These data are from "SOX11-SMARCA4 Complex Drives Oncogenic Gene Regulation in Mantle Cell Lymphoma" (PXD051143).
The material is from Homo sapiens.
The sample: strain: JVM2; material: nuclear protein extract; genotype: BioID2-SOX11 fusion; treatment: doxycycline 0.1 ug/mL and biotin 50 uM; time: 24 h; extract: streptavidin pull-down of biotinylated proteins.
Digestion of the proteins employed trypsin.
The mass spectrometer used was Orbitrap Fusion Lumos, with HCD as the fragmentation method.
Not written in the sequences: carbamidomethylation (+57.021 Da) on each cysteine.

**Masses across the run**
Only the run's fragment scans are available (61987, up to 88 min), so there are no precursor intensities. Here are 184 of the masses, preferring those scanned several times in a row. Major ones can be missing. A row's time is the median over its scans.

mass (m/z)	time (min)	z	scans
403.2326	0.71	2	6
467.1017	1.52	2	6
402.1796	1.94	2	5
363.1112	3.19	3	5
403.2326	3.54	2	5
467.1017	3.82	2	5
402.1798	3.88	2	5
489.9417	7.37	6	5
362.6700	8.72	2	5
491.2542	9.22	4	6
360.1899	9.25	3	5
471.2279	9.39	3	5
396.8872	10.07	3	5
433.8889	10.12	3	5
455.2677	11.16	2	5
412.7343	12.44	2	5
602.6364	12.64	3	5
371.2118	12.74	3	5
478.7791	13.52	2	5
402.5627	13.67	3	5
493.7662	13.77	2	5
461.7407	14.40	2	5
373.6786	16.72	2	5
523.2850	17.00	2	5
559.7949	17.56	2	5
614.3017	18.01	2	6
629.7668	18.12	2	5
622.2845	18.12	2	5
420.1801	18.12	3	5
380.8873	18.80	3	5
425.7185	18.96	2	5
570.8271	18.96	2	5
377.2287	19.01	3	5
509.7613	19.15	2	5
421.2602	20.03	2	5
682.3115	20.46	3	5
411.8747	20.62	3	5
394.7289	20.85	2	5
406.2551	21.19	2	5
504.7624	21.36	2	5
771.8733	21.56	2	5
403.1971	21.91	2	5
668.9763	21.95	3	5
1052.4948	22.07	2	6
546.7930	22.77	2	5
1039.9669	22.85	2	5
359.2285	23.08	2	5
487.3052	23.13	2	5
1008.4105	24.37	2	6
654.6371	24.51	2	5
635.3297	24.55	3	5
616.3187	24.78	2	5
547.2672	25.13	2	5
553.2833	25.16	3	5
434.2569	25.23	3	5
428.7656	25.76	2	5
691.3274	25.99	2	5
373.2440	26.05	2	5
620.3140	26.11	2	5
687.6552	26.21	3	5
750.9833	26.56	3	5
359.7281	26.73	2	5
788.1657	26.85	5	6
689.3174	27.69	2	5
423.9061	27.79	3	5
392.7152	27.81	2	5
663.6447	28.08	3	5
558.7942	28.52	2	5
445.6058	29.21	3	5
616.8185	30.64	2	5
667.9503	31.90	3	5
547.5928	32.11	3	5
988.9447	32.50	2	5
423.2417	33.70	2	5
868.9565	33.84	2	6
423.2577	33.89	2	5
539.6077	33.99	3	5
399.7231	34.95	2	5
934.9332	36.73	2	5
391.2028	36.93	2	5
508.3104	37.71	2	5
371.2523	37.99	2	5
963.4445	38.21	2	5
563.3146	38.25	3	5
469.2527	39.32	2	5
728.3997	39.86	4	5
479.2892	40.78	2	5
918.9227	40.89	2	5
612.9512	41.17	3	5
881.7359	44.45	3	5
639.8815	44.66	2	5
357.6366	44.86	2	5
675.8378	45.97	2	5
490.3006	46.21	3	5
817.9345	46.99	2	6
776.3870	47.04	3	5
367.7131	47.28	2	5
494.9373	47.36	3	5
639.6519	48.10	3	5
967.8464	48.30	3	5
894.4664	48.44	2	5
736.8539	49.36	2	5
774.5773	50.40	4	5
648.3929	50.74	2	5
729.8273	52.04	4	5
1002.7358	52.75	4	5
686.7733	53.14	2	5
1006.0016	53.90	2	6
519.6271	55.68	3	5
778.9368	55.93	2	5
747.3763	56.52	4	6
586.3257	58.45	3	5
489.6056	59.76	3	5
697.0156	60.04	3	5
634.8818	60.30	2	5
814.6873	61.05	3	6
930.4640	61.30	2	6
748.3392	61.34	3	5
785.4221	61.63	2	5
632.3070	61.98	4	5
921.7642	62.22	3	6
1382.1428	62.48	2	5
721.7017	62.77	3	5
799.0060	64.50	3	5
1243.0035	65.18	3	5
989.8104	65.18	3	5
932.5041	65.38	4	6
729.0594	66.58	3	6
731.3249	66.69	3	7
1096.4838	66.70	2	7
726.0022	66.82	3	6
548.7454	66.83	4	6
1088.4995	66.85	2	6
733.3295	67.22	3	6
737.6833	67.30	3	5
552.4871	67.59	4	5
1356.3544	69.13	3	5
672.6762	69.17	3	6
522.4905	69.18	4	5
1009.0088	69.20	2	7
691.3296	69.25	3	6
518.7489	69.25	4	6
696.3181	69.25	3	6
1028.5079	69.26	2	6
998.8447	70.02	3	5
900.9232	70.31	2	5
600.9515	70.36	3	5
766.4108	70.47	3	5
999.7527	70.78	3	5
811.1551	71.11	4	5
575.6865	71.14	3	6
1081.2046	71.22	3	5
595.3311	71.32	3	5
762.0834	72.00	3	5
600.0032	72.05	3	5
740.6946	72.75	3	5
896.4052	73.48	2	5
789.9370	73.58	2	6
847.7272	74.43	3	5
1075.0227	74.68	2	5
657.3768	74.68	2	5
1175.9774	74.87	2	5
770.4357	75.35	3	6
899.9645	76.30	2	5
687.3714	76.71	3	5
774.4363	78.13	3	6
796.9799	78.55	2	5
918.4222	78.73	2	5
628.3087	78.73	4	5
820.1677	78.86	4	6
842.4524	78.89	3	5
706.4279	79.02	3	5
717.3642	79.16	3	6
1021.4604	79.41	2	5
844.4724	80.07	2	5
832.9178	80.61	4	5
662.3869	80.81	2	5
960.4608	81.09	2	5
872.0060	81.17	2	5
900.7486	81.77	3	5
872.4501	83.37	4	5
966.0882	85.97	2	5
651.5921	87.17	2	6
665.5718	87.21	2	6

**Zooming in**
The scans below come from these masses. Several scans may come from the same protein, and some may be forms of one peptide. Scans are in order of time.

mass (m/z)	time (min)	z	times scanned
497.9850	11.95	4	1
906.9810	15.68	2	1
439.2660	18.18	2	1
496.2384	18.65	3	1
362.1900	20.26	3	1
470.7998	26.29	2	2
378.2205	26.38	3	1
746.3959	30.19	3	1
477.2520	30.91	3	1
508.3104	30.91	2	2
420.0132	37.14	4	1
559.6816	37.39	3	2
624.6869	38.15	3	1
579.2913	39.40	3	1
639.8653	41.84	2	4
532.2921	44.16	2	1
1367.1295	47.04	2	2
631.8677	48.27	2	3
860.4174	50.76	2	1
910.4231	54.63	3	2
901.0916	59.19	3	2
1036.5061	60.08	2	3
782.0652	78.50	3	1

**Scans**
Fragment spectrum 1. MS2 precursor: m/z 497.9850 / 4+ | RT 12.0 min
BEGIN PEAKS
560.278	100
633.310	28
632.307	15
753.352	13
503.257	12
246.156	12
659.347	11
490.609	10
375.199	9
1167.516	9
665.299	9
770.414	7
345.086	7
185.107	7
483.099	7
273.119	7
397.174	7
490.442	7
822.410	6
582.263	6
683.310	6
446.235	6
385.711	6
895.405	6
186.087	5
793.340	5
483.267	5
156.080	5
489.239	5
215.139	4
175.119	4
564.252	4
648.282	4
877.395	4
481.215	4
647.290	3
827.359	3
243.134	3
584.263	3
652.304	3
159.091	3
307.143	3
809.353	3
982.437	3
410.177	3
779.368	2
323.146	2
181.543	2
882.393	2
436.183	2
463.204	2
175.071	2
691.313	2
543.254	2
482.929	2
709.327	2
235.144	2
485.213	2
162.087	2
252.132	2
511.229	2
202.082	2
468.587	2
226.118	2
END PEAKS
What each peak is: -
Peptide candidates: no reliable match

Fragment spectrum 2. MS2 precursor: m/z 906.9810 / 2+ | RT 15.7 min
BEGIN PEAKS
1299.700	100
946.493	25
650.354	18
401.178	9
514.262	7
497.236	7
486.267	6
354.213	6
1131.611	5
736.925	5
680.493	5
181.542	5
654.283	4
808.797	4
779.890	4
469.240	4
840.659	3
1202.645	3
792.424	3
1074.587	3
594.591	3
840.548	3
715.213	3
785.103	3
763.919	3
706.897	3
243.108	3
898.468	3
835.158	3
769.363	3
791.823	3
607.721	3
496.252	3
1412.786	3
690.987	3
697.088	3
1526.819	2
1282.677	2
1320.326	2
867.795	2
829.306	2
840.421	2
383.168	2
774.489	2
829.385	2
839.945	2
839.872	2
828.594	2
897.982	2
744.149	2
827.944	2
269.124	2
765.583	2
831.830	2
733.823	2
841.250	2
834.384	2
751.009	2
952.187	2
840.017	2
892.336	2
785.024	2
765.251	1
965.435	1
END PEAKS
What each peak is:
* 946.493 = y9
* 1074.587 = y10 +K
* 1131.611 = y11 +G
* 1202.645 = y12 +A
* 1299.700 = y13 +P
* 650.354 = y13(2+)
* 1412.786 = y14 +I
* 706.897 = y14(2+)
* 1526.819 = y15 +N
* 763.919 = y15(2+)
* 827.944 = y16(2+) +Q
* 401.178 = b4
* 514.262 = b5 +I
* 1282.677 = y13-NH3
* 269.124 = b3-H2O
* 383.168 = b4-H2O
* 496.252 = b5-H2O
* 497.236 = b5-NH3
* 486.267 = a5
* 897.982 = precursor-H2O(2+)
* 898.468 = precursor-NH3(2+)
* 243.108 = internal QN
* 354.213 = internal PAGK
Peptide candidates:
- GTQNIPAGKPSLQTSSAR	very likely, 90%
Source protein: Transcriptional repressor p66-alpha (GATAD2A, Q86YP4)

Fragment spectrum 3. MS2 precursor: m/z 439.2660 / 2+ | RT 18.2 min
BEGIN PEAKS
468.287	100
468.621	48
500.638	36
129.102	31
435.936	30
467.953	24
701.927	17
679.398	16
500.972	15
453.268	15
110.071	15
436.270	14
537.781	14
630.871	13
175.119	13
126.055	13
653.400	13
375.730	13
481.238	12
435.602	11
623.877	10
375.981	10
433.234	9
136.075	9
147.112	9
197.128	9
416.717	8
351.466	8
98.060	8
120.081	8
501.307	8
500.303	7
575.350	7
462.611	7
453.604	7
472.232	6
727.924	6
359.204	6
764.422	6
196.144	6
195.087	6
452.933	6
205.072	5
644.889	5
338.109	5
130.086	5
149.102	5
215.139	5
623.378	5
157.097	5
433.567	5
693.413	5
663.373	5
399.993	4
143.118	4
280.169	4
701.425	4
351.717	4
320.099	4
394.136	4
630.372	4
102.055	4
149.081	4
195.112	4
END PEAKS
What each peak is: -
Peptide candidates: not identified

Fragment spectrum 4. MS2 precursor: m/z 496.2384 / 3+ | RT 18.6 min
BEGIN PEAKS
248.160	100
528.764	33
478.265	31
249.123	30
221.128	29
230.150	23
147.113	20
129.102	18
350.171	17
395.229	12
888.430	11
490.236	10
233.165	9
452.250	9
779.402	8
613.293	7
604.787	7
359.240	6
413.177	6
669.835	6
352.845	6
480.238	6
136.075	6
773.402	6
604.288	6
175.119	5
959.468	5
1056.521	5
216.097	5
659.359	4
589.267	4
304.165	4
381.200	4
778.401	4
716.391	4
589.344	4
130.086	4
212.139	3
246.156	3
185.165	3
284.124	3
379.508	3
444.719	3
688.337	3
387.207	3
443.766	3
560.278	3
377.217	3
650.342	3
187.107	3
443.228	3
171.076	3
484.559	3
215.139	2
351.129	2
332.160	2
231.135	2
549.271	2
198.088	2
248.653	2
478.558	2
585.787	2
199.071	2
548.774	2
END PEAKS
What each peak is:
* 175.119 = y1 +R
* 246.156 = y2 +A
* 359.240 = y3 +L
* 248.653 = y4(2+) +H
* 659.359 = y5 +Y
* 773.402 = y6 +N
* 387.207 = y6(2+)
* 888.430 = y7 +D
* 444.719 = y7(2+)
* 959.468 = y8 +A
* 480.238 = y8(2+)
* 1056.521 = y9 +P
* 528.764 = y9(2+)
* 585.787 = y10(2+) +N
* 216.097 = b2 +QS
* 198.088 = b2-H2O
* 199.071 = b2-NH3
* 413.177 = b4-H2O
* 490.236 = precursor-H2O(3+)
* 284.124 = internal PAD
* 136.075 = immonium Y
Peptide candidates:
- QSTNPADNYHLAR	near certain, 99%
Source protein: Transcription initiation factor TFIID subunit 8 (TAF8, Q7Z7C8)

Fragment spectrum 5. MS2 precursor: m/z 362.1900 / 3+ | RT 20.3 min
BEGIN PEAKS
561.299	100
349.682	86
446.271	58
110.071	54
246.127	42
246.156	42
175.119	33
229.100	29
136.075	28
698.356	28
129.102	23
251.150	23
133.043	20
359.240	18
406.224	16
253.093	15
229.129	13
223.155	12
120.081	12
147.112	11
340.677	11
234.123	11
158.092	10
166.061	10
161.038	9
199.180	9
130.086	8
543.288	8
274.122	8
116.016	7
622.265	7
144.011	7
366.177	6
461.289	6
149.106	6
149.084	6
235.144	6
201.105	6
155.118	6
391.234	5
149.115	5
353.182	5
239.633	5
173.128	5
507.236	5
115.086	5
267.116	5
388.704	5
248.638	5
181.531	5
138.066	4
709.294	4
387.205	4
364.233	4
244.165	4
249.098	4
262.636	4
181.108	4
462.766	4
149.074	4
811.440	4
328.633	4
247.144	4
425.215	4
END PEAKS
What each peak is:
* 175.119 = y1 +R
* 246.156 = y2 +A
* 359.240 = y3 +I
* 446.271 = y4 +S
* 561.299 = y5 +D
* 698.356 = y6 +H
* 349.682 = y6(2+)
* 811.440 = y7 +L
* 406.224 = y7(2+)
* 462.766 = y8(2+) +L
* 274.122 = b2 +CL
* 387.205 = b3 +L
* 262.636 = b4(2+) +H
* 158.092 = y1-NH3
* 229.129 = y2-NH3
* 543.288 = y5-H2O
* 340.677 = y6-H2O(2+)
* 133.043 = a1
* 246.127 = a2
* 223.155 = internal LH-CO
* 251.150 = internal LH
* 253.093 = internal HD
* 364.233 = internal LLH
* 366.177 = internal LHD
* 110.071 = immonium H
Peptide candidates:
- CLLHDSIAR	near certain, 99%
Source protein: General transcription factor 3C polypeptide 4 (GTF3C4, Q9UKN8)

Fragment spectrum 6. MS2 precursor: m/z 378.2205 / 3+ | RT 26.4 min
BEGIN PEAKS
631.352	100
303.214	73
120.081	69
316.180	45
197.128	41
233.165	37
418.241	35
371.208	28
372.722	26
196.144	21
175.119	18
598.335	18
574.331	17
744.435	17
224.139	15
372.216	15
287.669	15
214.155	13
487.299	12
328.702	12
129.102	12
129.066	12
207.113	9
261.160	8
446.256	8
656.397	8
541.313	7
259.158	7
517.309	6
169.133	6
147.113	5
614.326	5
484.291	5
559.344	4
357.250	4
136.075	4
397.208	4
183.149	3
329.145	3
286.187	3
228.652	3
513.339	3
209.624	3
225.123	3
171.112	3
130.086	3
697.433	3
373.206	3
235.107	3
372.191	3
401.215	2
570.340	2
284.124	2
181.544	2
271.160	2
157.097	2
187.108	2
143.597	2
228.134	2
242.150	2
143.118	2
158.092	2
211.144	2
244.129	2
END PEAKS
What each peak is:
* 175.119 = y1 +R
* 303.214 = y2 +K
* 418.241 = y3 +D
* 209.624 = y3(2+)
* 517.309 = y4 +V
* 259.158 = y4(2+)
* 574.331 = y5 +G
* 287.669 = y5(2+)
* 631.352 = y6 +G
* 316.180 = y6(2+)
* 744.435 = y7 +L
* 372.722 = y7(2+)
* 446.256 = y8(2+) +F
* 242.150 = b2 +QI
* 158.092 = y1-NH3
* 286.187 = y2-NH3
* 143.597 = y2-NH3(2+)
* 401.215 = y3-NH3
* 614.326 = y6-NH3
* 224.139 = b2-H2O
* 225.123 = b2-NH3
* 371.208 = b3-H2O
* 372.191 = b3-NH3
* 484.291 = b4-H2O
* 541.313 = b5-H2O
* 598.335 = b6-H2O
* 214.155 = a2
* 372.216 = precursor-H2O(3+)
* 129.102 = internal GV-CO
* 143.118 = internal LG-CO
* 157.097 = internal GV
* 171.112 = internal LG
* 228.134 = internal LGG
* 233.165 = internal IF-CO
* 244.129 = internal DK
* 261.160 = internal IF
* 329.145 = internal GGVD
* 120.081 = immonium F
Peptide candidates:
- QIFLGGVDKR	near certain, 99%
Source protein: ADP/ATP translocase 2 (SLC25A5, P05141)

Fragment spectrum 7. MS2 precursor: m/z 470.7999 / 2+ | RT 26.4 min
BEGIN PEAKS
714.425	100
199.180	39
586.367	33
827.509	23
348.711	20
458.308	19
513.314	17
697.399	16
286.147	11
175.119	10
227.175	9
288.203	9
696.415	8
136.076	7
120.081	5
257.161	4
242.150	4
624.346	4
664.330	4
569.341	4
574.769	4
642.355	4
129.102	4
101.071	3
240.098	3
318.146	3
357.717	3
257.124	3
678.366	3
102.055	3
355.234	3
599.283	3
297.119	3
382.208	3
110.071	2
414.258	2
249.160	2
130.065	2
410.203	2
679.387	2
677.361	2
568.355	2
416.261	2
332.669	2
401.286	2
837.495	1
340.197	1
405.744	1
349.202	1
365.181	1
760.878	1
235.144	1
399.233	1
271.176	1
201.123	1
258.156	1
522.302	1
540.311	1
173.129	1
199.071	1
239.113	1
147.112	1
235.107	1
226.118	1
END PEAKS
What each peak is:
* 175.119 = y1 +R
* 288.203 = y2 +I
* 401.286 = y3 +L
* 458.308 = y4 +G
* 586.367 = y5 +Q
* 714.425 = y6 +Q
* 357.717 = y6(2+)
* 827.509 = y7 +I
* 414.258 = y7(2+)
* 227.175 = b2 +II
* 355.234 = b3 +Q
* 540.311 = b5 +QG
* 271.176 = y2-NH3
* 569.341 = y5-NH3
* 697.399 = y6-NH3
* 349.202 = y6-NH3(2+)
* 405.744 = y7-NH3(2+)
* 522.302 = b5-H2O
* 199.180 = a2
* 242.150 = internal IQ
* 257.124 = internal QQ
* 101.071 = immonium Q
Peptide candidates:
- IIQQGLIR	near certain, 99%
Source protein: Transcriptional repressor p66-alpha (GATAD2A, Q86YP4)

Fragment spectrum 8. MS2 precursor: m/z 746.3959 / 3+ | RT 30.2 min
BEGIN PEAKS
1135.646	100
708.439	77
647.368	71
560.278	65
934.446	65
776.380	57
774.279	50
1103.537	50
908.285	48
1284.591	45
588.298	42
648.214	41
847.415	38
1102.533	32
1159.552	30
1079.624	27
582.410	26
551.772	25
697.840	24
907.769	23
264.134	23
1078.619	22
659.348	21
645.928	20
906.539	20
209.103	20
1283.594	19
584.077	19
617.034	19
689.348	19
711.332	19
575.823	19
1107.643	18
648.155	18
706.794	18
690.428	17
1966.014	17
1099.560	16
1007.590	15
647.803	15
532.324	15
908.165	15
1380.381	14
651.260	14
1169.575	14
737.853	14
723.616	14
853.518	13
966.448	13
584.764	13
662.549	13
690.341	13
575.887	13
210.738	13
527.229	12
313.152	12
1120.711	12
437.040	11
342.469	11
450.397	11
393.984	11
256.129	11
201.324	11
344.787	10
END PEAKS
What each peak is:
* 588.298 = y6
* 689.348 = y7 +T
* 776.380 = y8 +S
* 847.415 = y9 +A
* 934.446 = y10 +S
* 1102.533 = y12 +PA
* 551.772 = y12(2+)
* 1159.552 = y13 +G
* 708.439 = b6
* 906.539 = b8 +PT
* 1007.590 = b9 +T
* 1078.619 = b10 +A
* 1135.646 = b11 +G
* 690.428 = b6-H2O
* 256.129 = internal PAS
* 313.152 = internal GPAS
* 1079.624 = b10 iso1
Peptide candidates:
- IRPLEVPTTAGPASASTPTDGAK	very likely, 90%
Source protein: Proline-rich protein 12 (PRR12, Q9ULL5)

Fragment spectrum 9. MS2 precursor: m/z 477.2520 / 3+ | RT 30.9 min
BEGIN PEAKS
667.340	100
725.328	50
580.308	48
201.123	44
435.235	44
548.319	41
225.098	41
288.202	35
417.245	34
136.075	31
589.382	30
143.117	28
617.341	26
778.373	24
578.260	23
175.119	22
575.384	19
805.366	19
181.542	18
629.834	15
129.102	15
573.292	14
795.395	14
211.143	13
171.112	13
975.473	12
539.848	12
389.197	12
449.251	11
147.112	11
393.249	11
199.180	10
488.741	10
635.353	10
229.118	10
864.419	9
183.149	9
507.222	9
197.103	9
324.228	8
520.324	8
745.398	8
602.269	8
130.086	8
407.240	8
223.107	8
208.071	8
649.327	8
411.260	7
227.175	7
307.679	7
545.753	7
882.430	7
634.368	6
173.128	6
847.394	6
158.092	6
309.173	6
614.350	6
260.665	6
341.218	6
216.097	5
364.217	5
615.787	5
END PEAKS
What each peak is:
* 175.119 = y1 +R
* 288.202 = y2 +L
* 417.245 = y3 +E
* 580.308 = y4 +Y
* 667.340 = y5 +S
* 795.395 = y6 +Q
* 882.430 = y7 +S
* 225.098 = b2 +SH
* 435.235 = b4 +PL
* 548.319 = b5 +L
* 635.353 = b6 +S
* 158.092 = y1-NH3
* 649.327 = y5-H2O
* 778.373 = y6-NH3
* 389.197 = y6-H2O(2+)
* 864.419 = y7-H2O
* 617.341 = b6-H2O
* 309.173 = b6-H2O(2+)
* 745.398 = b7-H2O
* 197.103 = a2
* 407.240 = a4
* 520.324 = a5
* 173.128 = internal LS-CO
* 183.149 = internal PL-CO
* 199.180 = internal LL-CO
* 201.123 = internal LS
* 211.143 = internal PL
* 216.097 = internal SQ
* 227.175 = internal LL
* 324.228 = internal PLL
* 411.260 = internal PLLS
* 136.075 = immonium Y
Peptide candidates:
- SHPLLSQSYELR	near certain, 99%
Source protein: KAT8 regulatory NSL complex subunit 1 (KANSL1, Q7Z3B3)

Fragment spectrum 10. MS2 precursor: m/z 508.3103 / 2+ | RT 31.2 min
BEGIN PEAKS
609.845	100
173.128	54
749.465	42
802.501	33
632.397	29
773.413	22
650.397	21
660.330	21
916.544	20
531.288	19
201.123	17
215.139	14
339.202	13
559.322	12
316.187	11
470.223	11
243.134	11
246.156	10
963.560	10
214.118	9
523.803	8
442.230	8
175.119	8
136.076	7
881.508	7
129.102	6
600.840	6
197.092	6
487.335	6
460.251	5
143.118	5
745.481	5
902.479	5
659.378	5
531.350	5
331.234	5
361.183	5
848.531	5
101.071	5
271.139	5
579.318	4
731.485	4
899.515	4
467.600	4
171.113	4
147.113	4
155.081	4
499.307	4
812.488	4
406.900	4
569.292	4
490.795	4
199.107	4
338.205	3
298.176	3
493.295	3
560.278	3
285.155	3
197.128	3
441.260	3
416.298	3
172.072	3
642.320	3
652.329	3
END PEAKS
What each peak is:
* 147.113 = y1 +K
* 331.234 = y3 +AL
* 531.350 = y5 +TV
* 632.397 = y6 +T
* 745.481 = y7 +L
* 802.501 = y8 +G
* 916.544 = y9 +N
* 214.118 = b2 +VN
* 271.139 = b3 +G
* 129.102 = y1-H2O
* 899.515 = y9-NH3
* 197.092 = b2-NH3
* 569.292 = b6-NH3
* 499.307 = precursor-H2O(2+)
Peptide candidates:
- VNGLTTVALK	near certain, 99%
Source protein: Transcriptional repressor p66-alpha (GATAD2A, Q86YP4)

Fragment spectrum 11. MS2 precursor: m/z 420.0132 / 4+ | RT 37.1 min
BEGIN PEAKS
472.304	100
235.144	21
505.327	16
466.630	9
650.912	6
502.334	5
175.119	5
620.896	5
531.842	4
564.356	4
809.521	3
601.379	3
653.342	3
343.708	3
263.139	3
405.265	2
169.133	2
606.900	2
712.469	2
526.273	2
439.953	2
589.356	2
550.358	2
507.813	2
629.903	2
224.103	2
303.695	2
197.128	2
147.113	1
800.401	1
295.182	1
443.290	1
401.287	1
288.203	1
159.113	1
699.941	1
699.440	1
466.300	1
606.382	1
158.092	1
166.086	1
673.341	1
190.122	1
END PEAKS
What each peak is:
* 175.119 = y1 +R
* 288.203 = y2 +L
* 401.287 = y3 +L
* 502.334 = y4 +T
* 712.469 = y6 +PI
* 809.521 = y7 +P
* 405.265 = y7(2+)
* 531.842 = y9(2+) +PR
* 439.953 = y11(3+) +VR
* 472.304 = y12(3+) +P
* 505.327 = y13(3+) +V
* 263.139 = b2 +YV
* 158.092 = y1-NH3
* 601.379 = y10-NH3(2+)
* 650.912 = y11-NH3(2+)
* 699.440 = y12-NH3(2+)
* 235.144 = a2
* 169.133 = internal VP-CO
* 197.128 = internal VP
* 606.382 = internal PVRPR
* 699.941 = y12-NH3(2+) iso1
Peptide candidates:
- YVPVRPRPPITLLR	near certain, 99%
Source protein: Histone deacetylase complex subunit SAP130 (SAP130, Q9H0E3)

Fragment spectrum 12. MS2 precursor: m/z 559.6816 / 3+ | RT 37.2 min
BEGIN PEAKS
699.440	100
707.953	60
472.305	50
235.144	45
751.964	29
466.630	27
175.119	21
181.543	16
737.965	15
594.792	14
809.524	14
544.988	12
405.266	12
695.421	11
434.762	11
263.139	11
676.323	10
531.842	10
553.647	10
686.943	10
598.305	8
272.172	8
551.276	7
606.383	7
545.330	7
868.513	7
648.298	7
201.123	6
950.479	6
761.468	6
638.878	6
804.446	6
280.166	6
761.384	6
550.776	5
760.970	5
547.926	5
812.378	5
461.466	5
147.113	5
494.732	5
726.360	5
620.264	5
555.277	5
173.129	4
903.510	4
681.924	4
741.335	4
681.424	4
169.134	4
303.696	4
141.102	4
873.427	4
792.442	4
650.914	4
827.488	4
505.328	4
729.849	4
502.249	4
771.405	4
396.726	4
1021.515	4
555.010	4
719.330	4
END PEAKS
The same neutral mass as scan 11, at another charge and at about the same time. Recurring here: that scan's b2, y1, y7, y7(2+), y9(2+), y12(3+) and y13(3+).
What each peak is:
* 175.119 = y1 +R
* 809.524 = y7
* 405.266 = y7(2+)
* 531.842 = y9(2+) +PR
* 707.953 = y12(2+) +PVR
* 472.305 = y12(3+)
* 505.328 = y13(3+) +V
* 263.139 = b2 +YV
* 868.513 = b7
* 434.762 = b7(2+)
* 638.878 = b11(2+)
* 695.421 = b12(2+) +L
* 751.964 = b13(2+) +L
* 650.914 = y11-NH3(2+)
* 699.440 = y12-NH3(2+)
* 235.144 = a2
* 606.383 = internal PVRPR
Peptide candidates:
- YVPVRPRPPITLLR	very likely, 90%
Source protein: Histone deacetylase complex subunit SAP130 (SAP130, Q9H0E3)

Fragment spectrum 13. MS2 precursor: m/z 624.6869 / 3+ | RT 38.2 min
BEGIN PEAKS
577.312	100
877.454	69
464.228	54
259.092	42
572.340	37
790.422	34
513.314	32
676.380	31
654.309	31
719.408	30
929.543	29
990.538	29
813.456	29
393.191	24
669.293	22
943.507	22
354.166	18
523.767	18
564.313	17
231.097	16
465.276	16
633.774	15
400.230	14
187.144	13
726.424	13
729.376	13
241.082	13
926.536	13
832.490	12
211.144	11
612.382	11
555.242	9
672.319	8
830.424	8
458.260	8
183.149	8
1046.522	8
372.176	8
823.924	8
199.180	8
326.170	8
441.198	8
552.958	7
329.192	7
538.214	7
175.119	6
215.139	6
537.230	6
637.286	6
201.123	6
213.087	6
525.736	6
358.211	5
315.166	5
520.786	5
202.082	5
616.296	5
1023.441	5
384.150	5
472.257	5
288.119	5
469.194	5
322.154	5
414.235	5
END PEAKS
What each peak is:
* 572.340 = y5
* 719.408 = y6 +F
* 832.490 = y7 +L
* 929.543 = y8 +P
* 465.276 = y8(2+)
* 215.139 = b2 +TL
* 830.424 = b7
* 943.507 = b8 +I
* 472.257 = b8(2+)
* 520.786 = b9(2+) +P
* 358.211 = y3-H2O
* 458.260 = y4-NH3
* 187.144 = a2
* 326.170 = internal DIP
Peptide candidates:
- TLKKDEDIPLFPVQTK	very likely, 90%
Source protein: ATP-dependent RNA helicase DDX24 (DDX24, Q9GZR7)
Another precursor seems to contribute: EELSNVLAAM[+15.9949]R [z=2] - y1 175.119, b2 259.092, y2 322.154, b3 372.176, y3 393.191, y4 464.228, y5 577.312, b6 672.319, y6 676.380, y7 790.422, y8 877.454, y9 990.538

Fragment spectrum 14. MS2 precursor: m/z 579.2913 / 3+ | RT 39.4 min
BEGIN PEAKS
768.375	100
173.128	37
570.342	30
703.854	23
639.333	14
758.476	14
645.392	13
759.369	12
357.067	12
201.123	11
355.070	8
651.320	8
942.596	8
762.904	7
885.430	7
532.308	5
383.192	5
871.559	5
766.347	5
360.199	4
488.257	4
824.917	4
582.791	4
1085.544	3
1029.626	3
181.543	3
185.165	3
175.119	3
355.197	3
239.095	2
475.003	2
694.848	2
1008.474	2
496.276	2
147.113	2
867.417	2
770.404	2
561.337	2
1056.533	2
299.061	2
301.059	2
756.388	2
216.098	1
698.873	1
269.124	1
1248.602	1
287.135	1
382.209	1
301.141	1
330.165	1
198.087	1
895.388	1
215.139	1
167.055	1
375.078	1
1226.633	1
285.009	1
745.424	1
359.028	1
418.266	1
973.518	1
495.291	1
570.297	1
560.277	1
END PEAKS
What each peak is:
* 175.119 = y1 +R
* 360.199 = y3 +AN
* 488.257 = y4 +Q
* 651.320 = y5 +Y
* 766.347 = y6 +D
* 895.388 = y7 +E
* 1008.474 = y8 +L
* 582.791 = y9(2+) +R
* 639.333 = y10(2+) +L
* 703.854 = y11(2+) +E
* 768.375 = y12(2+) +E
* 824.917 = y13(2+) +L
* 201.123 = b2 +SL
* 330.165 = b3 +E
* 1085.544 = b9
* 1248.602 = b10 +Y
* 694.848 = y11-H2O(2+)
* 759.369 = y12-H2O(2+)
* 173.128 = a2
Peptide candidates:
- SLEELRLEDYQANR	near certain, 99%
Source protein: Nuclear pore complex protein Nup98-Nup96 (NUP98, P52948)
Another precursor seems to contribute: QSALLINGTLK [z=2] - y1 147.113, b2 216.098, b3 287.135, y4 418.266, y5 532.308, y6 645.392, y7 758.476, y8 871.559, y9 942.596, y10 1029.626

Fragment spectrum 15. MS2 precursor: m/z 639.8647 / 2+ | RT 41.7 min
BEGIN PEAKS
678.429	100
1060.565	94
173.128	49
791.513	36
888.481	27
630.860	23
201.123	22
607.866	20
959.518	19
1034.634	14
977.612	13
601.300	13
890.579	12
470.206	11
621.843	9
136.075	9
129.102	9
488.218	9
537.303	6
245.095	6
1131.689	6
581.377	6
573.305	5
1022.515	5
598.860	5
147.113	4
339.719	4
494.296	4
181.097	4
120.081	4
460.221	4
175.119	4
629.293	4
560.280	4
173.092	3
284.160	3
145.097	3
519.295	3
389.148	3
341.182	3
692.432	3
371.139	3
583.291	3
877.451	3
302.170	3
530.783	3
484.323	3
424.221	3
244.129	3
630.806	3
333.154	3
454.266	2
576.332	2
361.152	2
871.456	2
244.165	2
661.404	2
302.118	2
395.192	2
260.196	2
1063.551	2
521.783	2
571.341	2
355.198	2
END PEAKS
What each peak is:
* 175.119 = y1 +R
* 484.323 = y4 +PLV
* 581.377 = y5 +P
* 678.429 = y6 +P
* 339.719 = y6(2+)
* 791.513 = y7 +I
* 890.579 = y8 +V
* 977.612 = y9 +S
* 1034.634 = y10 +G
* 1131.689 = y11 +P
* 245.095 = b2 +M[+15.9949]P
* 302.118 = b3 +G
* 389.148 = b4 +S
* 488.218 = b5 +V
* 601.300 = b6 +I
* 661.404 = y6-NH3
* 181.097 = b2-CH4SO
* 371.139 = b4-H2O
* 424.221 = b5-CH4SO
* 470.206 = b5-H2O
* 537.303 = b6-CH4SO
* 583.291 = b6-H2O
* 361.152 = a4
* 460.221 = a5
* 573.305 = a6
* 607.866 = precursor-CH4SO(2+)
* 630.860 = precursor-H2O(2+)
* 244.129 = internal GSV
* 341.182 = internal PGSV
* 454.266 = internal PGSVI
Peptide candidates:
- M[+15.9949]PGSVIPPPLVR	near certain, 99%
Source protein: Transcriptional repressor p66-alpha (GATAD2A, Q86YP4)

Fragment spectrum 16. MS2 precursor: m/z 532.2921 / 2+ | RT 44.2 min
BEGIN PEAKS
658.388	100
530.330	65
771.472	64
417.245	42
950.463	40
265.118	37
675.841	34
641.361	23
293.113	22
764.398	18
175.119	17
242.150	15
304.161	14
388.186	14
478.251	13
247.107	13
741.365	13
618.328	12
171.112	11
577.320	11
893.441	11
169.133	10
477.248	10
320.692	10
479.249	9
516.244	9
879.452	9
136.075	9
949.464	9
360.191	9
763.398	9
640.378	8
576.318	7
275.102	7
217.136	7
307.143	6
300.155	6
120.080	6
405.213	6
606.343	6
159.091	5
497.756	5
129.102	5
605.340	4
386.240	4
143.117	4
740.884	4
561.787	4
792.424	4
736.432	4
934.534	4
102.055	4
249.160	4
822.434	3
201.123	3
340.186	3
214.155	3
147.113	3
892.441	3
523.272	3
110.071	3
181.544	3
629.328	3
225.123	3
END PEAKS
What each peak is:
* 175.119 = y1 +R
* 304.161 = y2 +E
* 417.245 = y3 +L
* 530.330 = y4 +I
* 658.388 = y5 +Q
* 771.472 = y6 +I
* 386.240 = y6(2+)
* 934.534 = y7 +Y
* 293.113 = b2 +EY
* 640.378 = y5-H2O
* 641.361 = y5-NH3
* 320.692 = y5-H2O(2+)
* 275.102 = b2-H2O
* 388.186 = b3-H2O
* 516.244 = b4-H2O
* 629.328 = b5-H2O
* 102.055 = a1
* 265.118 = a2
* 214.155 = internal IQ-CO
* 242.150 = internal IQ
* 405.213 = internal YIQ
* 136.075 = immonium Y
Peptide candidates:
- EYIQILER	near certain, 99%
Source protein: Nuclear pore complex protein Nup98-Nup96 (NUP98, P52948)

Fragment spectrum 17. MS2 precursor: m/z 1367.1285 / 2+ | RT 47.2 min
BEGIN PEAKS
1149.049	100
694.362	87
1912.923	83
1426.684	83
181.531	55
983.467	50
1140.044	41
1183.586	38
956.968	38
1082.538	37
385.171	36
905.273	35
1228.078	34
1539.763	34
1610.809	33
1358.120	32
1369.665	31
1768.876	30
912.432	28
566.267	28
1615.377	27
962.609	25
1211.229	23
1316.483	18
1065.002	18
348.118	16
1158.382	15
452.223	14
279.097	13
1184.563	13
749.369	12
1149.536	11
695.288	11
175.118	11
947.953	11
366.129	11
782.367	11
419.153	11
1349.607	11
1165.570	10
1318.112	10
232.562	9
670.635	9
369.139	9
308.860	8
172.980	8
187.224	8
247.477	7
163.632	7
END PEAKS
What each peak is:
* 175.118 = y1 +R
* 452.223 = y3 +NY
* 566.267 = y4 +N
* 694.362 = y5 +K
* 912.432 = y6 +W[+31.9898]
* 983.467 = y7 +A
* 1082.538 = y8 +V
* 1183.586 = y9 +T
* 1369.665 = y10 +W
* 1426.684 = y11 +G
* 1539.763 = y12 +L
* 1610.809 = y13 +A
* 1768.876 = y15 +GT
* 1912.923 = y17 +GS
* 956.968 = y17(2+)
* 1065.002 = y19(2+) +TD
* 1149.049 = y21(2+) +PA
* 1184.563 = y22(2+) +A
* 1228.078 = y23(2+) +S
* 279.097 = b2 +YD
* 366.129 = b3 +S
* 1165.570 = y9-H2O
* 947.953 = y17-H2O(2+)
* 1140.044 = y21-H2O(2+)
* 348.118 = b3-H2O
* 419.153 = b4-H2O
* 1358.120 = precursor-H2O(2+)
* 385.171 = internal PATD
Peptide candidates:
- YDSAPATDGSGTALGWTVAW[+31.9898]KNNYR	very likely, 90%
Source protein: Streptavidin (P22629, Streptomyces avidinii), a common contaminant

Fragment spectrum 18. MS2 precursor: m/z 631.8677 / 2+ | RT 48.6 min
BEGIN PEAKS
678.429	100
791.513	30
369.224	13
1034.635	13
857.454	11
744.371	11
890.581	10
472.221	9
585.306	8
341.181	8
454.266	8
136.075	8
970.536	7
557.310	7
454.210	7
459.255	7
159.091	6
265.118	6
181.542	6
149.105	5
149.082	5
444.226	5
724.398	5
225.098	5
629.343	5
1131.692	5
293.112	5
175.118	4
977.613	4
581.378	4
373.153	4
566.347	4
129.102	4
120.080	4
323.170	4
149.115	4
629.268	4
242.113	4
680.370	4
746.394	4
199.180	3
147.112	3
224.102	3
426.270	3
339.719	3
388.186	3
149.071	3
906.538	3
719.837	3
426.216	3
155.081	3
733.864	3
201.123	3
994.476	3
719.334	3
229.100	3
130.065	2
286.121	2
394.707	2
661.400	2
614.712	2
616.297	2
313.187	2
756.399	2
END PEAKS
Relative to scan 15, this peptide measures about 15.99 Da lighter. Recurring here: that scan's y5, y6, y6(2+), y7, y8, y9, y10 and y11. Shifted by that mass: that scan's b2 to 229.100, b3 to 286.121, b4 to 373.153, b5 to 472.221, b6 to 585.306.
What each peak is:
* 175.118 = y1 +R
* 581.378 = y5
* 678.429 = y6 +P
* 339.719 = y6(2+)
* 791.513 = y7 +I
* 890.581 = y8 +V
* 977.613 = y9 +S
* 1034.635 = y10 +G
* 1131.692 = y11 +P
* 566.347 = y11(2+)
* 229.100 = b2 +MP
* 286.121 = b3 +G
* 373.153 = b4 +S
* 472.221 = b5 +V
* 585.306 = b6 +I
* 661.400 = y6-NH3
* 454.210 = b5-H2O
* 444.226 = a5
* 557.310 = a6
* 155.081 = internal PG
* 224.102 = internal PGS-H2O
* 242.113 = internal PGS
* 341.181 = internal PGSV
* 454.266 = internal PGSVI
Peptide candidates:
- MPGSVIPPPLVR	near certain, 99%
Source protein: Transcriptional repressor p66-alpha (GATAD2A, Q86YP4)

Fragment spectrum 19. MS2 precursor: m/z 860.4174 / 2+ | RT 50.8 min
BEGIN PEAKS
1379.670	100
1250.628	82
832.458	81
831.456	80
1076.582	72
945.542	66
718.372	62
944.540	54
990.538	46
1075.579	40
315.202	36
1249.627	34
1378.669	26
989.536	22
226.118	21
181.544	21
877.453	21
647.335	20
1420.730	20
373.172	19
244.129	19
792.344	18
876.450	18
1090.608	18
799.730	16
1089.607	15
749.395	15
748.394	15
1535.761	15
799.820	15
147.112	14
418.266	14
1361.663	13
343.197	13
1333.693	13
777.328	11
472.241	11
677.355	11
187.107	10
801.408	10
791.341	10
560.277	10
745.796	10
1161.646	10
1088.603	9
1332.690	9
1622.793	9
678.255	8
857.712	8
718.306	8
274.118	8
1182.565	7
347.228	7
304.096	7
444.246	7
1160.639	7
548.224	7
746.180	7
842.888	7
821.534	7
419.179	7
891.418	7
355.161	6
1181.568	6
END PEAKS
What each peak is:
* 677.355 = y6
* 748.394 = y7 +A
* 877.453 = y8 +Q[+0.9840]
* 990.538 = y9 +L
* 1089.607 = y10 +V
* 1160.639 = y11 +A
* 274.118 = a2
* 1090.608 = y10 iso1
* 1161.646 = y11 iso1
Peptide candidates:
- DWSNGAVLQ[+0.9840]ASSQLSR	likely, 70%
- DWSNGAVLQASSQ[+0.9840]LSR	long shot, 5%
- anything else	long shot, 25%
The doubt is over which residue is modified.
Source protein: Transcriptional repressor p66-alpha (GATAD2A, Q86YP4), if the peptide is right

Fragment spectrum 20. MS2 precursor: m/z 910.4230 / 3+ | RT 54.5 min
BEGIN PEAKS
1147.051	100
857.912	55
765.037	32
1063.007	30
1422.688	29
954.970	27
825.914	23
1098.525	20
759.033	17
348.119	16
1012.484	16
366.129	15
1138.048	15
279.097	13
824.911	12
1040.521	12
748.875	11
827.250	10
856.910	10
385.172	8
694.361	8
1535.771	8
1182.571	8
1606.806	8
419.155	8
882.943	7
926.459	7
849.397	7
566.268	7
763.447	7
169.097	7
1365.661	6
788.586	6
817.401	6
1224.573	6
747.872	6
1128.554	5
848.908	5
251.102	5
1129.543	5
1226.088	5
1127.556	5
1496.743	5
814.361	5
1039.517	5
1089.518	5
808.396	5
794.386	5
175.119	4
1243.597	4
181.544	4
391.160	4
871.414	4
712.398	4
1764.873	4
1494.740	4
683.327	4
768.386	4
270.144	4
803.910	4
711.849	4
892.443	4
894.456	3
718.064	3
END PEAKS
Against scan 17, this peptide measures about 4.00 Da lighter. Recurring here: scan 17's b2, b3, y1, y4 and y5. Shifted by that mass: that scan's y10 to 1365.661, y11 to 1422.688, y12 to 1535.771, y13 to 1606.806, y15 to 1764.873.
What each peak is:
* 175.119 = y1 +R
* 566.268 = y4 +NNY
* 694.361 = y5 +K
* 1365.661 = y10
* 1422.688 = y11 +G
* 711.849 = y11(2+)
* 1535.771 = y12 +L
* 768.386 = y12(2+)
* 1606.806 = y13 +A
* 803.910 = y13(2+)
* 1764.873 = y15 +GT
* 882.943 = y15(2+)
* 926.459 = y16(2+) +S
* 954.970 = y17(2+) +G
* 1012.484 = y18(2+) +D
* 1063.007 = y19(2+) +T
* 1098.525 = y20(2+) +A
* 1147.051 = y21(2+) +P
* 1182.571 = y22(2+) +A
* 1226.088 = y23(2+) +S
* 279.097 = b2 +YD
* 366.129 = b3 +S
* 1089.518 = y20-H2O(2+)
* 1138.048 = y21-H2O(2+)
* 348.119 = b3-H2O
* 419.155 = b4-H2O
* 251.102 = a2
* 169.097 = internal AP
* 270.144 = internal PAT
* 385.172 = internal PATD
Peptide candidates:
- YDSAPATDGSGTALGWT[+27.9949]VAWKNNYR	likely, 80%
- anything else	long shot, 20%
Source protein: Streptavidin (P22629, Streptomyces avidinii), a common contaminant, if the peptide is right

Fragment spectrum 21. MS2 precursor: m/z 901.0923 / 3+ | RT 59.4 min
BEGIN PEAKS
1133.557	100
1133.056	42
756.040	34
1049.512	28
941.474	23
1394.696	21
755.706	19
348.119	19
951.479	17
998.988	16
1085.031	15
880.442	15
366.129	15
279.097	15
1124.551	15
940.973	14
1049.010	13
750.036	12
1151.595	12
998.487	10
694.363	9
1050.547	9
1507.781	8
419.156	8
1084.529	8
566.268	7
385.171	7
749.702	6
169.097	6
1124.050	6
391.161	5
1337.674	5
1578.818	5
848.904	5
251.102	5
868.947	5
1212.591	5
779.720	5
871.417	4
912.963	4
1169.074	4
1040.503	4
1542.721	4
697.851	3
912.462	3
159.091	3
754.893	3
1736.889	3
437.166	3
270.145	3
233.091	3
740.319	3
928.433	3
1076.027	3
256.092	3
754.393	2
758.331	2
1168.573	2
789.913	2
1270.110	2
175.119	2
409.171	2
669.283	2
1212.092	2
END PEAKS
Relative to scan 17, this peptide measures about 31.99 Da lighter. Recurring here: scan 17's b2, b3, y1, y4 and y5. Shifted by that mass: scan 17's y6 to 880.442, y7 to 951.479, y8 to 1050.547, y9 to 1151.595, y10 to 1337.674.
What each peak is:
* 175.119 = y1 +R
* 566.268 = y4 +NNY
* 694.363 = y5 +K
* 880.442 = y6 +W
* 951.479 = y7 +A
* 1050.547 = y8 +V
* 1151.595 = y9 +T
* 1337.674 = y10 +W
* 1394.696 = y11 +G
* 697.851 = y11(2+)
* 1507.781 = y12 +L
* 754.393 = y12(2+)
* 1578.818 = y13 +A
* 789.913 = y13(2+)
* 1736.889 = y15 +GT
* 868.947 = y15(2+)
* 912.462 = y16(2+) +S
* 940.973 = y17(2+) +G
* 998.487 = y18(2+) +D
* 1049.010 = y19(2+) +T
* 1084.529 = y20(2+) +A
* 1133.056 = y21(2+) +P
* 1168.573 = y22(2+) +A
* 1212.092 = y23(2+) +S
* 279.097 = b2 +YD
* 366.129 = b3 +S
* 437.166 = b4 +A
* 1040.503 = y19-NH3(2+)
* 1124.050 = y21-H2O(2+)
* 1124.551 = y21-NH3(2+)
* 348.119 = b3-H2O
* 419.156 = b4-H2O
* 251.102 = a2
* 409.171 = a4
* 169.097 = internal AP
* 270.145 = internal PAT
* 385.171 = internal PATD
* 159.091 = immonium W
* 754.893 = y12(2+) iso1
* 912.963 = y16(2+) iso1
* 941.474 = y17(2+) iso1
* 998.988 = y18(2+) iso1
* 1049.512 = y19(2+) iso1
* 1085.031 = y20(2+) iso1
* 1133.557 = y21(2+) iso1
* 1169.074 = y22(2+) iso1
* 1212.591 = y23(2+) iso1
Peptide candidates:
- YDSAPATDGSGTALGWTVAWKNNYR	near certain, 99%
Source protein: Streptavidin (P22629, Streptomyces avidinii), a common contaminant

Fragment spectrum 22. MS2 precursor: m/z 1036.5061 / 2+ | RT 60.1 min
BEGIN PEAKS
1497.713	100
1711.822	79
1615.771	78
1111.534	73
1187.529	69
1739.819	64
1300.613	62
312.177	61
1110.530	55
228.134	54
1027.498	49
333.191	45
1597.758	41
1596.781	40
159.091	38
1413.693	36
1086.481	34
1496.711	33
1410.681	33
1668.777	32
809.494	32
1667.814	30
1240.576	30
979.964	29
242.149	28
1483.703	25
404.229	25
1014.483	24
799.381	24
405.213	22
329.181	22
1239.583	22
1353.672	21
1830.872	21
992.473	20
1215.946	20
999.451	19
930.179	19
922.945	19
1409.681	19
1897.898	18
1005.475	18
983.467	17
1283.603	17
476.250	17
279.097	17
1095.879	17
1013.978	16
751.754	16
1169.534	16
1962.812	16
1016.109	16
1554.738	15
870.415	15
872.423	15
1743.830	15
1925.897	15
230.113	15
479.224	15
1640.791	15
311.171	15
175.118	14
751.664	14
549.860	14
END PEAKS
What each peak is: -
Peptide candidates: no reliable match

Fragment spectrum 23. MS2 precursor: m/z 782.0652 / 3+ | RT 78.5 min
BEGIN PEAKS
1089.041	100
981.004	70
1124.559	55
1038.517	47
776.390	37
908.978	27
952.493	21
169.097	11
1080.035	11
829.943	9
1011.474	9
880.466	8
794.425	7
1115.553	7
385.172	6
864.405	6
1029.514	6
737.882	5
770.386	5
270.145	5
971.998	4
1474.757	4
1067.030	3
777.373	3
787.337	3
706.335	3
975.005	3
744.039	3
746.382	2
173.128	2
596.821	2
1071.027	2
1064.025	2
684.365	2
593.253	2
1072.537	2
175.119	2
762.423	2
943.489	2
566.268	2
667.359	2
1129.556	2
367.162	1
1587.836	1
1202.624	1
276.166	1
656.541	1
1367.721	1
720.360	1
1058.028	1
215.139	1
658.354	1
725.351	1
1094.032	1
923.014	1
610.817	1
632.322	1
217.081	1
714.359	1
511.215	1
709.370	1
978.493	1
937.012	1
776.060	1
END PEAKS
What each peak is:
* 175.119 = y1 +R
* 276.166 = y2 +T
* 593.253 = y5 +DSD
* 706.335 = y6 +L
* 777.373 = y7 +A
* 864.405 = y8 +S
* 1011.474 = y9 +F
* 1124.559 = y10 +L
* 610.817 = b11(2+)
* 667.359 = b12(2+) +L
* 1202.624 = b11-H2O
* 658.354 = b12-H2O(2+)
* 215.139 = a2
* 776.060 = precursor-H2O(3+)
* 776.390 = precursor-NH3(3+)
Peptide candidates:
- LEGKKS[+79.9663]PLSSILFSALDSDTR	toss-up, 60%
- LEGKKSPLS[+79.9663]SILFSALDSDTR	long shot, 10%
- anything else	long shot, 30%
The doubt is over which residue is modified.
Source protein: KAT8 regulatory NSL complex subunit 1 (KANSL1, Q7Z3B3), if the peptide is right

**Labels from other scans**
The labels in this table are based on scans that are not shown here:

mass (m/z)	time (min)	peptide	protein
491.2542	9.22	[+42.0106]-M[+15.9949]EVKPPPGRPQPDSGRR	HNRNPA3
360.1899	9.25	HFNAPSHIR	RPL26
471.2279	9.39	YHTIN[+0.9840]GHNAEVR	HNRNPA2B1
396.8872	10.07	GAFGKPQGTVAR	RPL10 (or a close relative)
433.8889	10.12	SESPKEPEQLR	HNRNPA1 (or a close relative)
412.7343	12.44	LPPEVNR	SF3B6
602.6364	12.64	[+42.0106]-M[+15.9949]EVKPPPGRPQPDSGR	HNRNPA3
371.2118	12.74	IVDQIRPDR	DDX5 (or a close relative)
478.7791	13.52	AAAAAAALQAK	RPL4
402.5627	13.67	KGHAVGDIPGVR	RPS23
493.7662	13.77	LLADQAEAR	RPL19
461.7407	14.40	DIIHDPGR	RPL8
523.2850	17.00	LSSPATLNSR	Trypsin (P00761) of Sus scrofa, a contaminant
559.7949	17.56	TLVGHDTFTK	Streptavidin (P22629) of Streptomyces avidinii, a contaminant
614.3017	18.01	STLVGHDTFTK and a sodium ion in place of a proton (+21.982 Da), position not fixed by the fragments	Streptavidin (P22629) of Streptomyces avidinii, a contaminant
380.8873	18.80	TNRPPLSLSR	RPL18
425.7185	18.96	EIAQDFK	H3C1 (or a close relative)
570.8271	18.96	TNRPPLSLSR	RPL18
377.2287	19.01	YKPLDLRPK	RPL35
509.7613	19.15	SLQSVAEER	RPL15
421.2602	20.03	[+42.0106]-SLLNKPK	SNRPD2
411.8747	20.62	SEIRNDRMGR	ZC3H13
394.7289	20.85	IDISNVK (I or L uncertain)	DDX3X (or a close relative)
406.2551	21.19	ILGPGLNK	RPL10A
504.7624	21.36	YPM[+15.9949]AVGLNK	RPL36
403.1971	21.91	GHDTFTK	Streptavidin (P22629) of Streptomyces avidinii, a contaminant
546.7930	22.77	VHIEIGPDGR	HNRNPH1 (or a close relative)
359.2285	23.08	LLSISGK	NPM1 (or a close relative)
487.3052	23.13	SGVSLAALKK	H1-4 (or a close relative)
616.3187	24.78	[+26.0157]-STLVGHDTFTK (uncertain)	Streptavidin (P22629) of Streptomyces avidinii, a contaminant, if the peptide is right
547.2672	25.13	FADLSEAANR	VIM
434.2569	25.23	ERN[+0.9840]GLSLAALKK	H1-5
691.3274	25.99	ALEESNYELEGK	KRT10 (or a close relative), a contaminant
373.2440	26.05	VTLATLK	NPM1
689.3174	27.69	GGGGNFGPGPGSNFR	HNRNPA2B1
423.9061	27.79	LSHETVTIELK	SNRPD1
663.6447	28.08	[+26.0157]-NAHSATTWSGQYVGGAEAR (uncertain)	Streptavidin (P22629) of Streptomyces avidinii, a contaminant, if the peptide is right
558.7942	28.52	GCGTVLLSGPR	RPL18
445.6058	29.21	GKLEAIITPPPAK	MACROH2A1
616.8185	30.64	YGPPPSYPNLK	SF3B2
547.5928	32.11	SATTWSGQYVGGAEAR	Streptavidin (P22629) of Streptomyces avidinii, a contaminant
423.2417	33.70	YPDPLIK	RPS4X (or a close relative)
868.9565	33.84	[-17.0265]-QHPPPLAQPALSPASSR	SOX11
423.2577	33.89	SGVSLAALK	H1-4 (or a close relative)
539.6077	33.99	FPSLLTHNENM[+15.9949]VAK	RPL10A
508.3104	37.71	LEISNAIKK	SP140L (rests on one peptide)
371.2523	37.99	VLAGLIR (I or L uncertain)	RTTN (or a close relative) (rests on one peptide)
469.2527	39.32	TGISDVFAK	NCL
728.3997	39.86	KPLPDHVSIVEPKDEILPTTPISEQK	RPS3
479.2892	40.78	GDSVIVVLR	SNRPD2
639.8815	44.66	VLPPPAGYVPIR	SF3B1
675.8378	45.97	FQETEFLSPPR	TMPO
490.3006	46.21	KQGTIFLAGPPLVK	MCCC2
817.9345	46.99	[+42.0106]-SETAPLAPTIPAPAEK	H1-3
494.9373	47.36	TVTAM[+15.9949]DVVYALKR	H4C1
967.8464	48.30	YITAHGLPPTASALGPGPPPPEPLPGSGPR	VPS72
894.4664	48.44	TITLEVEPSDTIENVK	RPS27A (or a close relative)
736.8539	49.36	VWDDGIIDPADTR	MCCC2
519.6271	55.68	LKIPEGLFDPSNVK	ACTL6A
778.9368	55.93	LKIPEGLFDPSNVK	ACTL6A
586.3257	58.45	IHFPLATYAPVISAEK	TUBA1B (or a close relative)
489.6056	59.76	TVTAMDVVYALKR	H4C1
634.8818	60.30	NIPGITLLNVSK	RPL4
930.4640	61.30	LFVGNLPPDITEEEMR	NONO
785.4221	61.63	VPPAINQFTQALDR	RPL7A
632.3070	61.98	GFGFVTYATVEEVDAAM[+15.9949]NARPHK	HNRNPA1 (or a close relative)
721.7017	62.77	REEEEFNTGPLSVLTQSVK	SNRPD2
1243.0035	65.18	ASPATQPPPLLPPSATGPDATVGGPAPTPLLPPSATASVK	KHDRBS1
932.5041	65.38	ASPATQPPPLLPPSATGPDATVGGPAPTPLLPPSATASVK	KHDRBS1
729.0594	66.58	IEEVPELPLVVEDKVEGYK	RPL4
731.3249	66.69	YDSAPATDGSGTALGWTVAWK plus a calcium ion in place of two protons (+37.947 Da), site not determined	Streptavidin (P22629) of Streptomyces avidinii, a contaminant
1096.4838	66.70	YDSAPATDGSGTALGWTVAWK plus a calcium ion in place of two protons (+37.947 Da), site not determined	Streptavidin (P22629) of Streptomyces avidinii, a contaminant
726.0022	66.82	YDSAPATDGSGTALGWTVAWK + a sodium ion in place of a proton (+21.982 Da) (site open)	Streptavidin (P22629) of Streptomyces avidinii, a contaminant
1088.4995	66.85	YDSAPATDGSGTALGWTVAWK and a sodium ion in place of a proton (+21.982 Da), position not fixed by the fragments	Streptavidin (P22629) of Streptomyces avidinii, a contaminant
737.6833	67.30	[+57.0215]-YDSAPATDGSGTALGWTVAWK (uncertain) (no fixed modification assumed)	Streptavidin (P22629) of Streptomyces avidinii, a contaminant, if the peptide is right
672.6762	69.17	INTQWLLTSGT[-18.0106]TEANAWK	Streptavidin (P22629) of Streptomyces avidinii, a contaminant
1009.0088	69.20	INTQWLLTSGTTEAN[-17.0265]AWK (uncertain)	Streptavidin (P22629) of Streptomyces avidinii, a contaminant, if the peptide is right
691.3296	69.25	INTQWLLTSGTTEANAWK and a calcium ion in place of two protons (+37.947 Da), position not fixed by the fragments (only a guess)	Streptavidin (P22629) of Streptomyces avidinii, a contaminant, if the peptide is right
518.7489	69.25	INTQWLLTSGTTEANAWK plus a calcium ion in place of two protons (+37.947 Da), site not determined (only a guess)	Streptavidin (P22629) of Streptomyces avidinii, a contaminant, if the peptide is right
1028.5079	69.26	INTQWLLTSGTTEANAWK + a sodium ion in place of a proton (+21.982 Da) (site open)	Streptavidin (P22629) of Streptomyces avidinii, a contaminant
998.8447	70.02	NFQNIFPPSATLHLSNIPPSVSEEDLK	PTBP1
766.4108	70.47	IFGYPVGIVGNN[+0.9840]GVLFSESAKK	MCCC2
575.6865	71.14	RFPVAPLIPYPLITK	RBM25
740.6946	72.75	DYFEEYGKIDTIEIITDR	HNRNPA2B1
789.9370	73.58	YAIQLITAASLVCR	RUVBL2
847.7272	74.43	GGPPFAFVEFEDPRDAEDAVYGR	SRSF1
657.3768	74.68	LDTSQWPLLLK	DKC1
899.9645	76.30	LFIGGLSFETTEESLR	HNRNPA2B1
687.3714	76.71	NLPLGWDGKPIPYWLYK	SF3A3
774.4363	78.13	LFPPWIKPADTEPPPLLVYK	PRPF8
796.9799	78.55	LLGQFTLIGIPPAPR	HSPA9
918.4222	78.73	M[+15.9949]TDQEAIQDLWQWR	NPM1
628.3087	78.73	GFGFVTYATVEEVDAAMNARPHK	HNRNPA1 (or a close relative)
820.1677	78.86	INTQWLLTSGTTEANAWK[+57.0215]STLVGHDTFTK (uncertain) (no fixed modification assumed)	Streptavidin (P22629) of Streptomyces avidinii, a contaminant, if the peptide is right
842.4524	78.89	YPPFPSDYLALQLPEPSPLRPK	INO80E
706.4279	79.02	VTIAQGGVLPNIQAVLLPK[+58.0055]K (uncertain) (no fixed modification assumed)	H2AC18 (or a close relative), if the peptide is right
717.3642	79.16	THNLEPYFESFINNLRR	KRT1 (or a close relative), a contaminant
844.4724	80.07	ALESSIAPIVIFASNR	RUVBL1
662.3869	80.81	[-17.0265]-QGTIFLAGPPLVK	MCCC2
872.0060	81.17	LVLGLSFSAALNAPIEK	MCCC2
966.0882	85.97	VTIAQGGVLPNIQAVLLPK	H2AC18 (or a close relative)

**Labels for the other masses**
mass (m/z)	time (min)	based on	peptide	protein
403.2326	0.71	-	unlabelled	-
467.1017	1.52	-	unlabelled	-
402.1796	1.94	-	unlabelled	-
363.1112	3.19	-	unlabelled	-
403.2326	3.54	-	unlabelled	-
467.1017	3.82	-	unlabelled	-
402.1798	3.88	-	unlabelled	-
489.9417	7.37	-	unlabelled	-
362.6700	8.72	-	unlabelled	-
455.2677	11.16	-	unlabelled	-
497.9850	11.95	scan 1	unlabelled	-
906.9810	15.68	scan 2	GTQNIPAGKPSLQTSSAR	GATAD2A
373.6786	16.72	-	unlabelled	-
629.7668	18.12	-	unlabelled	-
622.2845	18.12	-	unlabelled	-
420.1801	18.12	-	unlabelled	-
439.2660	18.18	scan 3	unlabelled	-
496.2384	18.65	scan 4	QSTNPADNYHLAR	TAF8
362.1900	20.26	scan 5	CLLHDSIAR	GTF3C4
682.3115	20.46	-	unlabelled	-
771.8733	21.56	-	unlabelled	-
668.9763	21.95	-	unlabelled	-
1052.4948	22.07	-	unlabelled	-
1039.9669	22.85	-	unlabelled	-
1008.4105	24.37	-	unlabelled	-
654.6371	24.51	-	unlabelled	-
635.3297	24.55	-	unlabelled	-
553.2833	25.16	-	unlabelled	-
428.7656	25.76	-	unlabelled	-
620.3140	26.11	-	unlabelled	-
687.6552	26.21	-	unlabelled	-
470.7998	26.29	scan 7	IIQQGLIR	GATAD2A
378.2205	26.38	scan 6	QIFLGGVDKR	SLC25A5
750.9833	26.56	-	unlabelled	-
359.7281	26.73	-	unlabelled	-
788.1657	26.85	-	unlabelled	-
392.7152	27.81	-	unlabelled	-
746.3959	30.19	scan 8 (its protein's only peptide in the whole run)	IRPLEVPTTAGPASASTPTDGAK	PRR12 (rests on one peptide)
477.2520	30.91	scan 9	SHPLLSQSYELR	KANSL1
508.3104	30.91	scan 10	VNGLTTVALK	GATAD2A
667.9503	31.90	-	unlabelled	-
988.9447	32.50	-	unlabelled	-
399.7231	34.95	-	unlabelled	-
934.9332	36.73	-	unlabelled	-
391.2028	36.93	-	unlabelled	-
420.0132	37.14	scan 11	YVPVRPRPPITLLR	SAP130
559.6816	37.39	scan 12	YVPVRPRPPITLLR	SAP130
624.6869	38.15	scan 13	TLKKDEDIPLFPVQTK	DDX24
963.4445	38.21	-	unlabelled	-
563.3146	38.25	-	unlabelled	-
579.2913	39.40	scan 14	SLEELRLEDYQANR	NUP98
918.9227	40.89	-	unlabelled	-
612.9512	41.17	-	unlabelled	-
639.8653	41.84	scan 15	M[+15.9949]PGSVIPPPLVR	GATAD2A
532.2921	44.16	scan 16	EYIQILER	NUP98
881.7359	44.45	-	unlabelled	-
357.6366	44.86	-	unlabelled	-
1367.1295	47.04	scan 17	YDSAPATDGSGTALGWTVAW[+31.9898]KNNYR	Streptavidin (P22629) of Streptomyces avidinii, a contaminant
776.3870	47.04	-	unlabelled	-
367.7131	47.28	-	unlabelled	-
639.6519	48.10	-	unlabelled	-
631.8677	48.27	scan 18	MPGSVIPPPLVR	GATAD2A
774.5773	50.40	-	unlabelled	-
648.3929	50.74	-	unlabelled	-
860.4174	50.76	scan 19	DWSNGAVLQ[+0.9840]ASSQLSR (uncertain)	GATAD2A, if the peptide is right
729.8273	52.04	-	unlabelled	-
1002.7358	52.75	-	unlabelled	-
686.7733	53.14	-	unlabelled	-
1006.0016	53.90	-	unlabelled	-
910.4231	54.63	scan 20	YDSAPATDGSGTALGWT[+27.9949]VAWKNNYR (uncertain)	Streptavidin (P22629) of Streptomyces avidinii, a contaminant, if the peptide is right
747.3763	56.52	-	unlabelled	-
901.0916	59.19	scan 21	YDSAPATDGSGTALGWTVAWKNNYR	Streptavidin (P22629) of Streptomyces avidinii, a contaminant
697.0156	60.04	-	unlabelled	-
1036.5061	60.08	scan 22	unlabelled	-
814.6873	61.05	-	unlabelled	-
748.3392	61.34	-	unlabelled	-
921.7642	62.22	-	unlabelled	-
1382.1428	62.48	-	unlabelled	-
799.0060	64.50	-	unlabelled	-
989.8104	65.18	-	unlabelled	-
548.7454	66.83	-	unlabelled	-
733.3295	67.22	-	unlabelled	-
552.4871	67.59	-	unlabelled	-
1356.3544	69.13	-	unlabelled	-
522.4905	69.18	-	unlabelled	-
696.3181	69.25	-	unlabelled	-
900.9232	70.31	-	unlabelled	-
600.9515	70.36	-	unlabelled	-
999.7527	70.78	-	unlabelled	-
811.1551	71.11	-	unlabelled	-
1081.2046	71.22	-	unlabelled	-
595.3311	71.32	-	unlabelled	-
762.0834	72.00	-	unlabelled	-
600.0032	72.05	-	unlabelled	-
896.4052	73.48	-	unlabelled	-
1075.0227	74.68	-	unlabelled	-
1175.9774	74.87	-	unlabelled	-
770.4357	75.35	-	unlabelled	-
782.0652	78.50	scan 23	LEGKKS[+79.9663]PLSSILFSALDSDTR (uncertain)	KANSL1, if the peptide is right
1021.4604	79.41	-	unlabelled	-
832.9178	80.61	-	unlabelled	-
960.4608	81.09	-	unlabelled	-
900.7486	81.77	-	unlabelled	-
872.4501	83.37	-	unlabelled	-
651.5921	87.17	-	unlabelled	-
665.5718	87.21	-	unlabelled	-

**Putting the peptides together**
- Scans 2, 7, 10, 15 and 18: 4 peptides of Transcriptional repressor p66-alpha (GATAD2A, Q86YP4). These scans cover residues 117-126, 196-225 and 286-293 of its 633 residues. Scan 19 may belong here too.
- Scans 14 and 16: 2 peptides of Nuclear pore complex protein Nup98-Nup96 (NUP98, P52948). These scans cover residues 199-212 and 1295-1302 of its 1817 residues.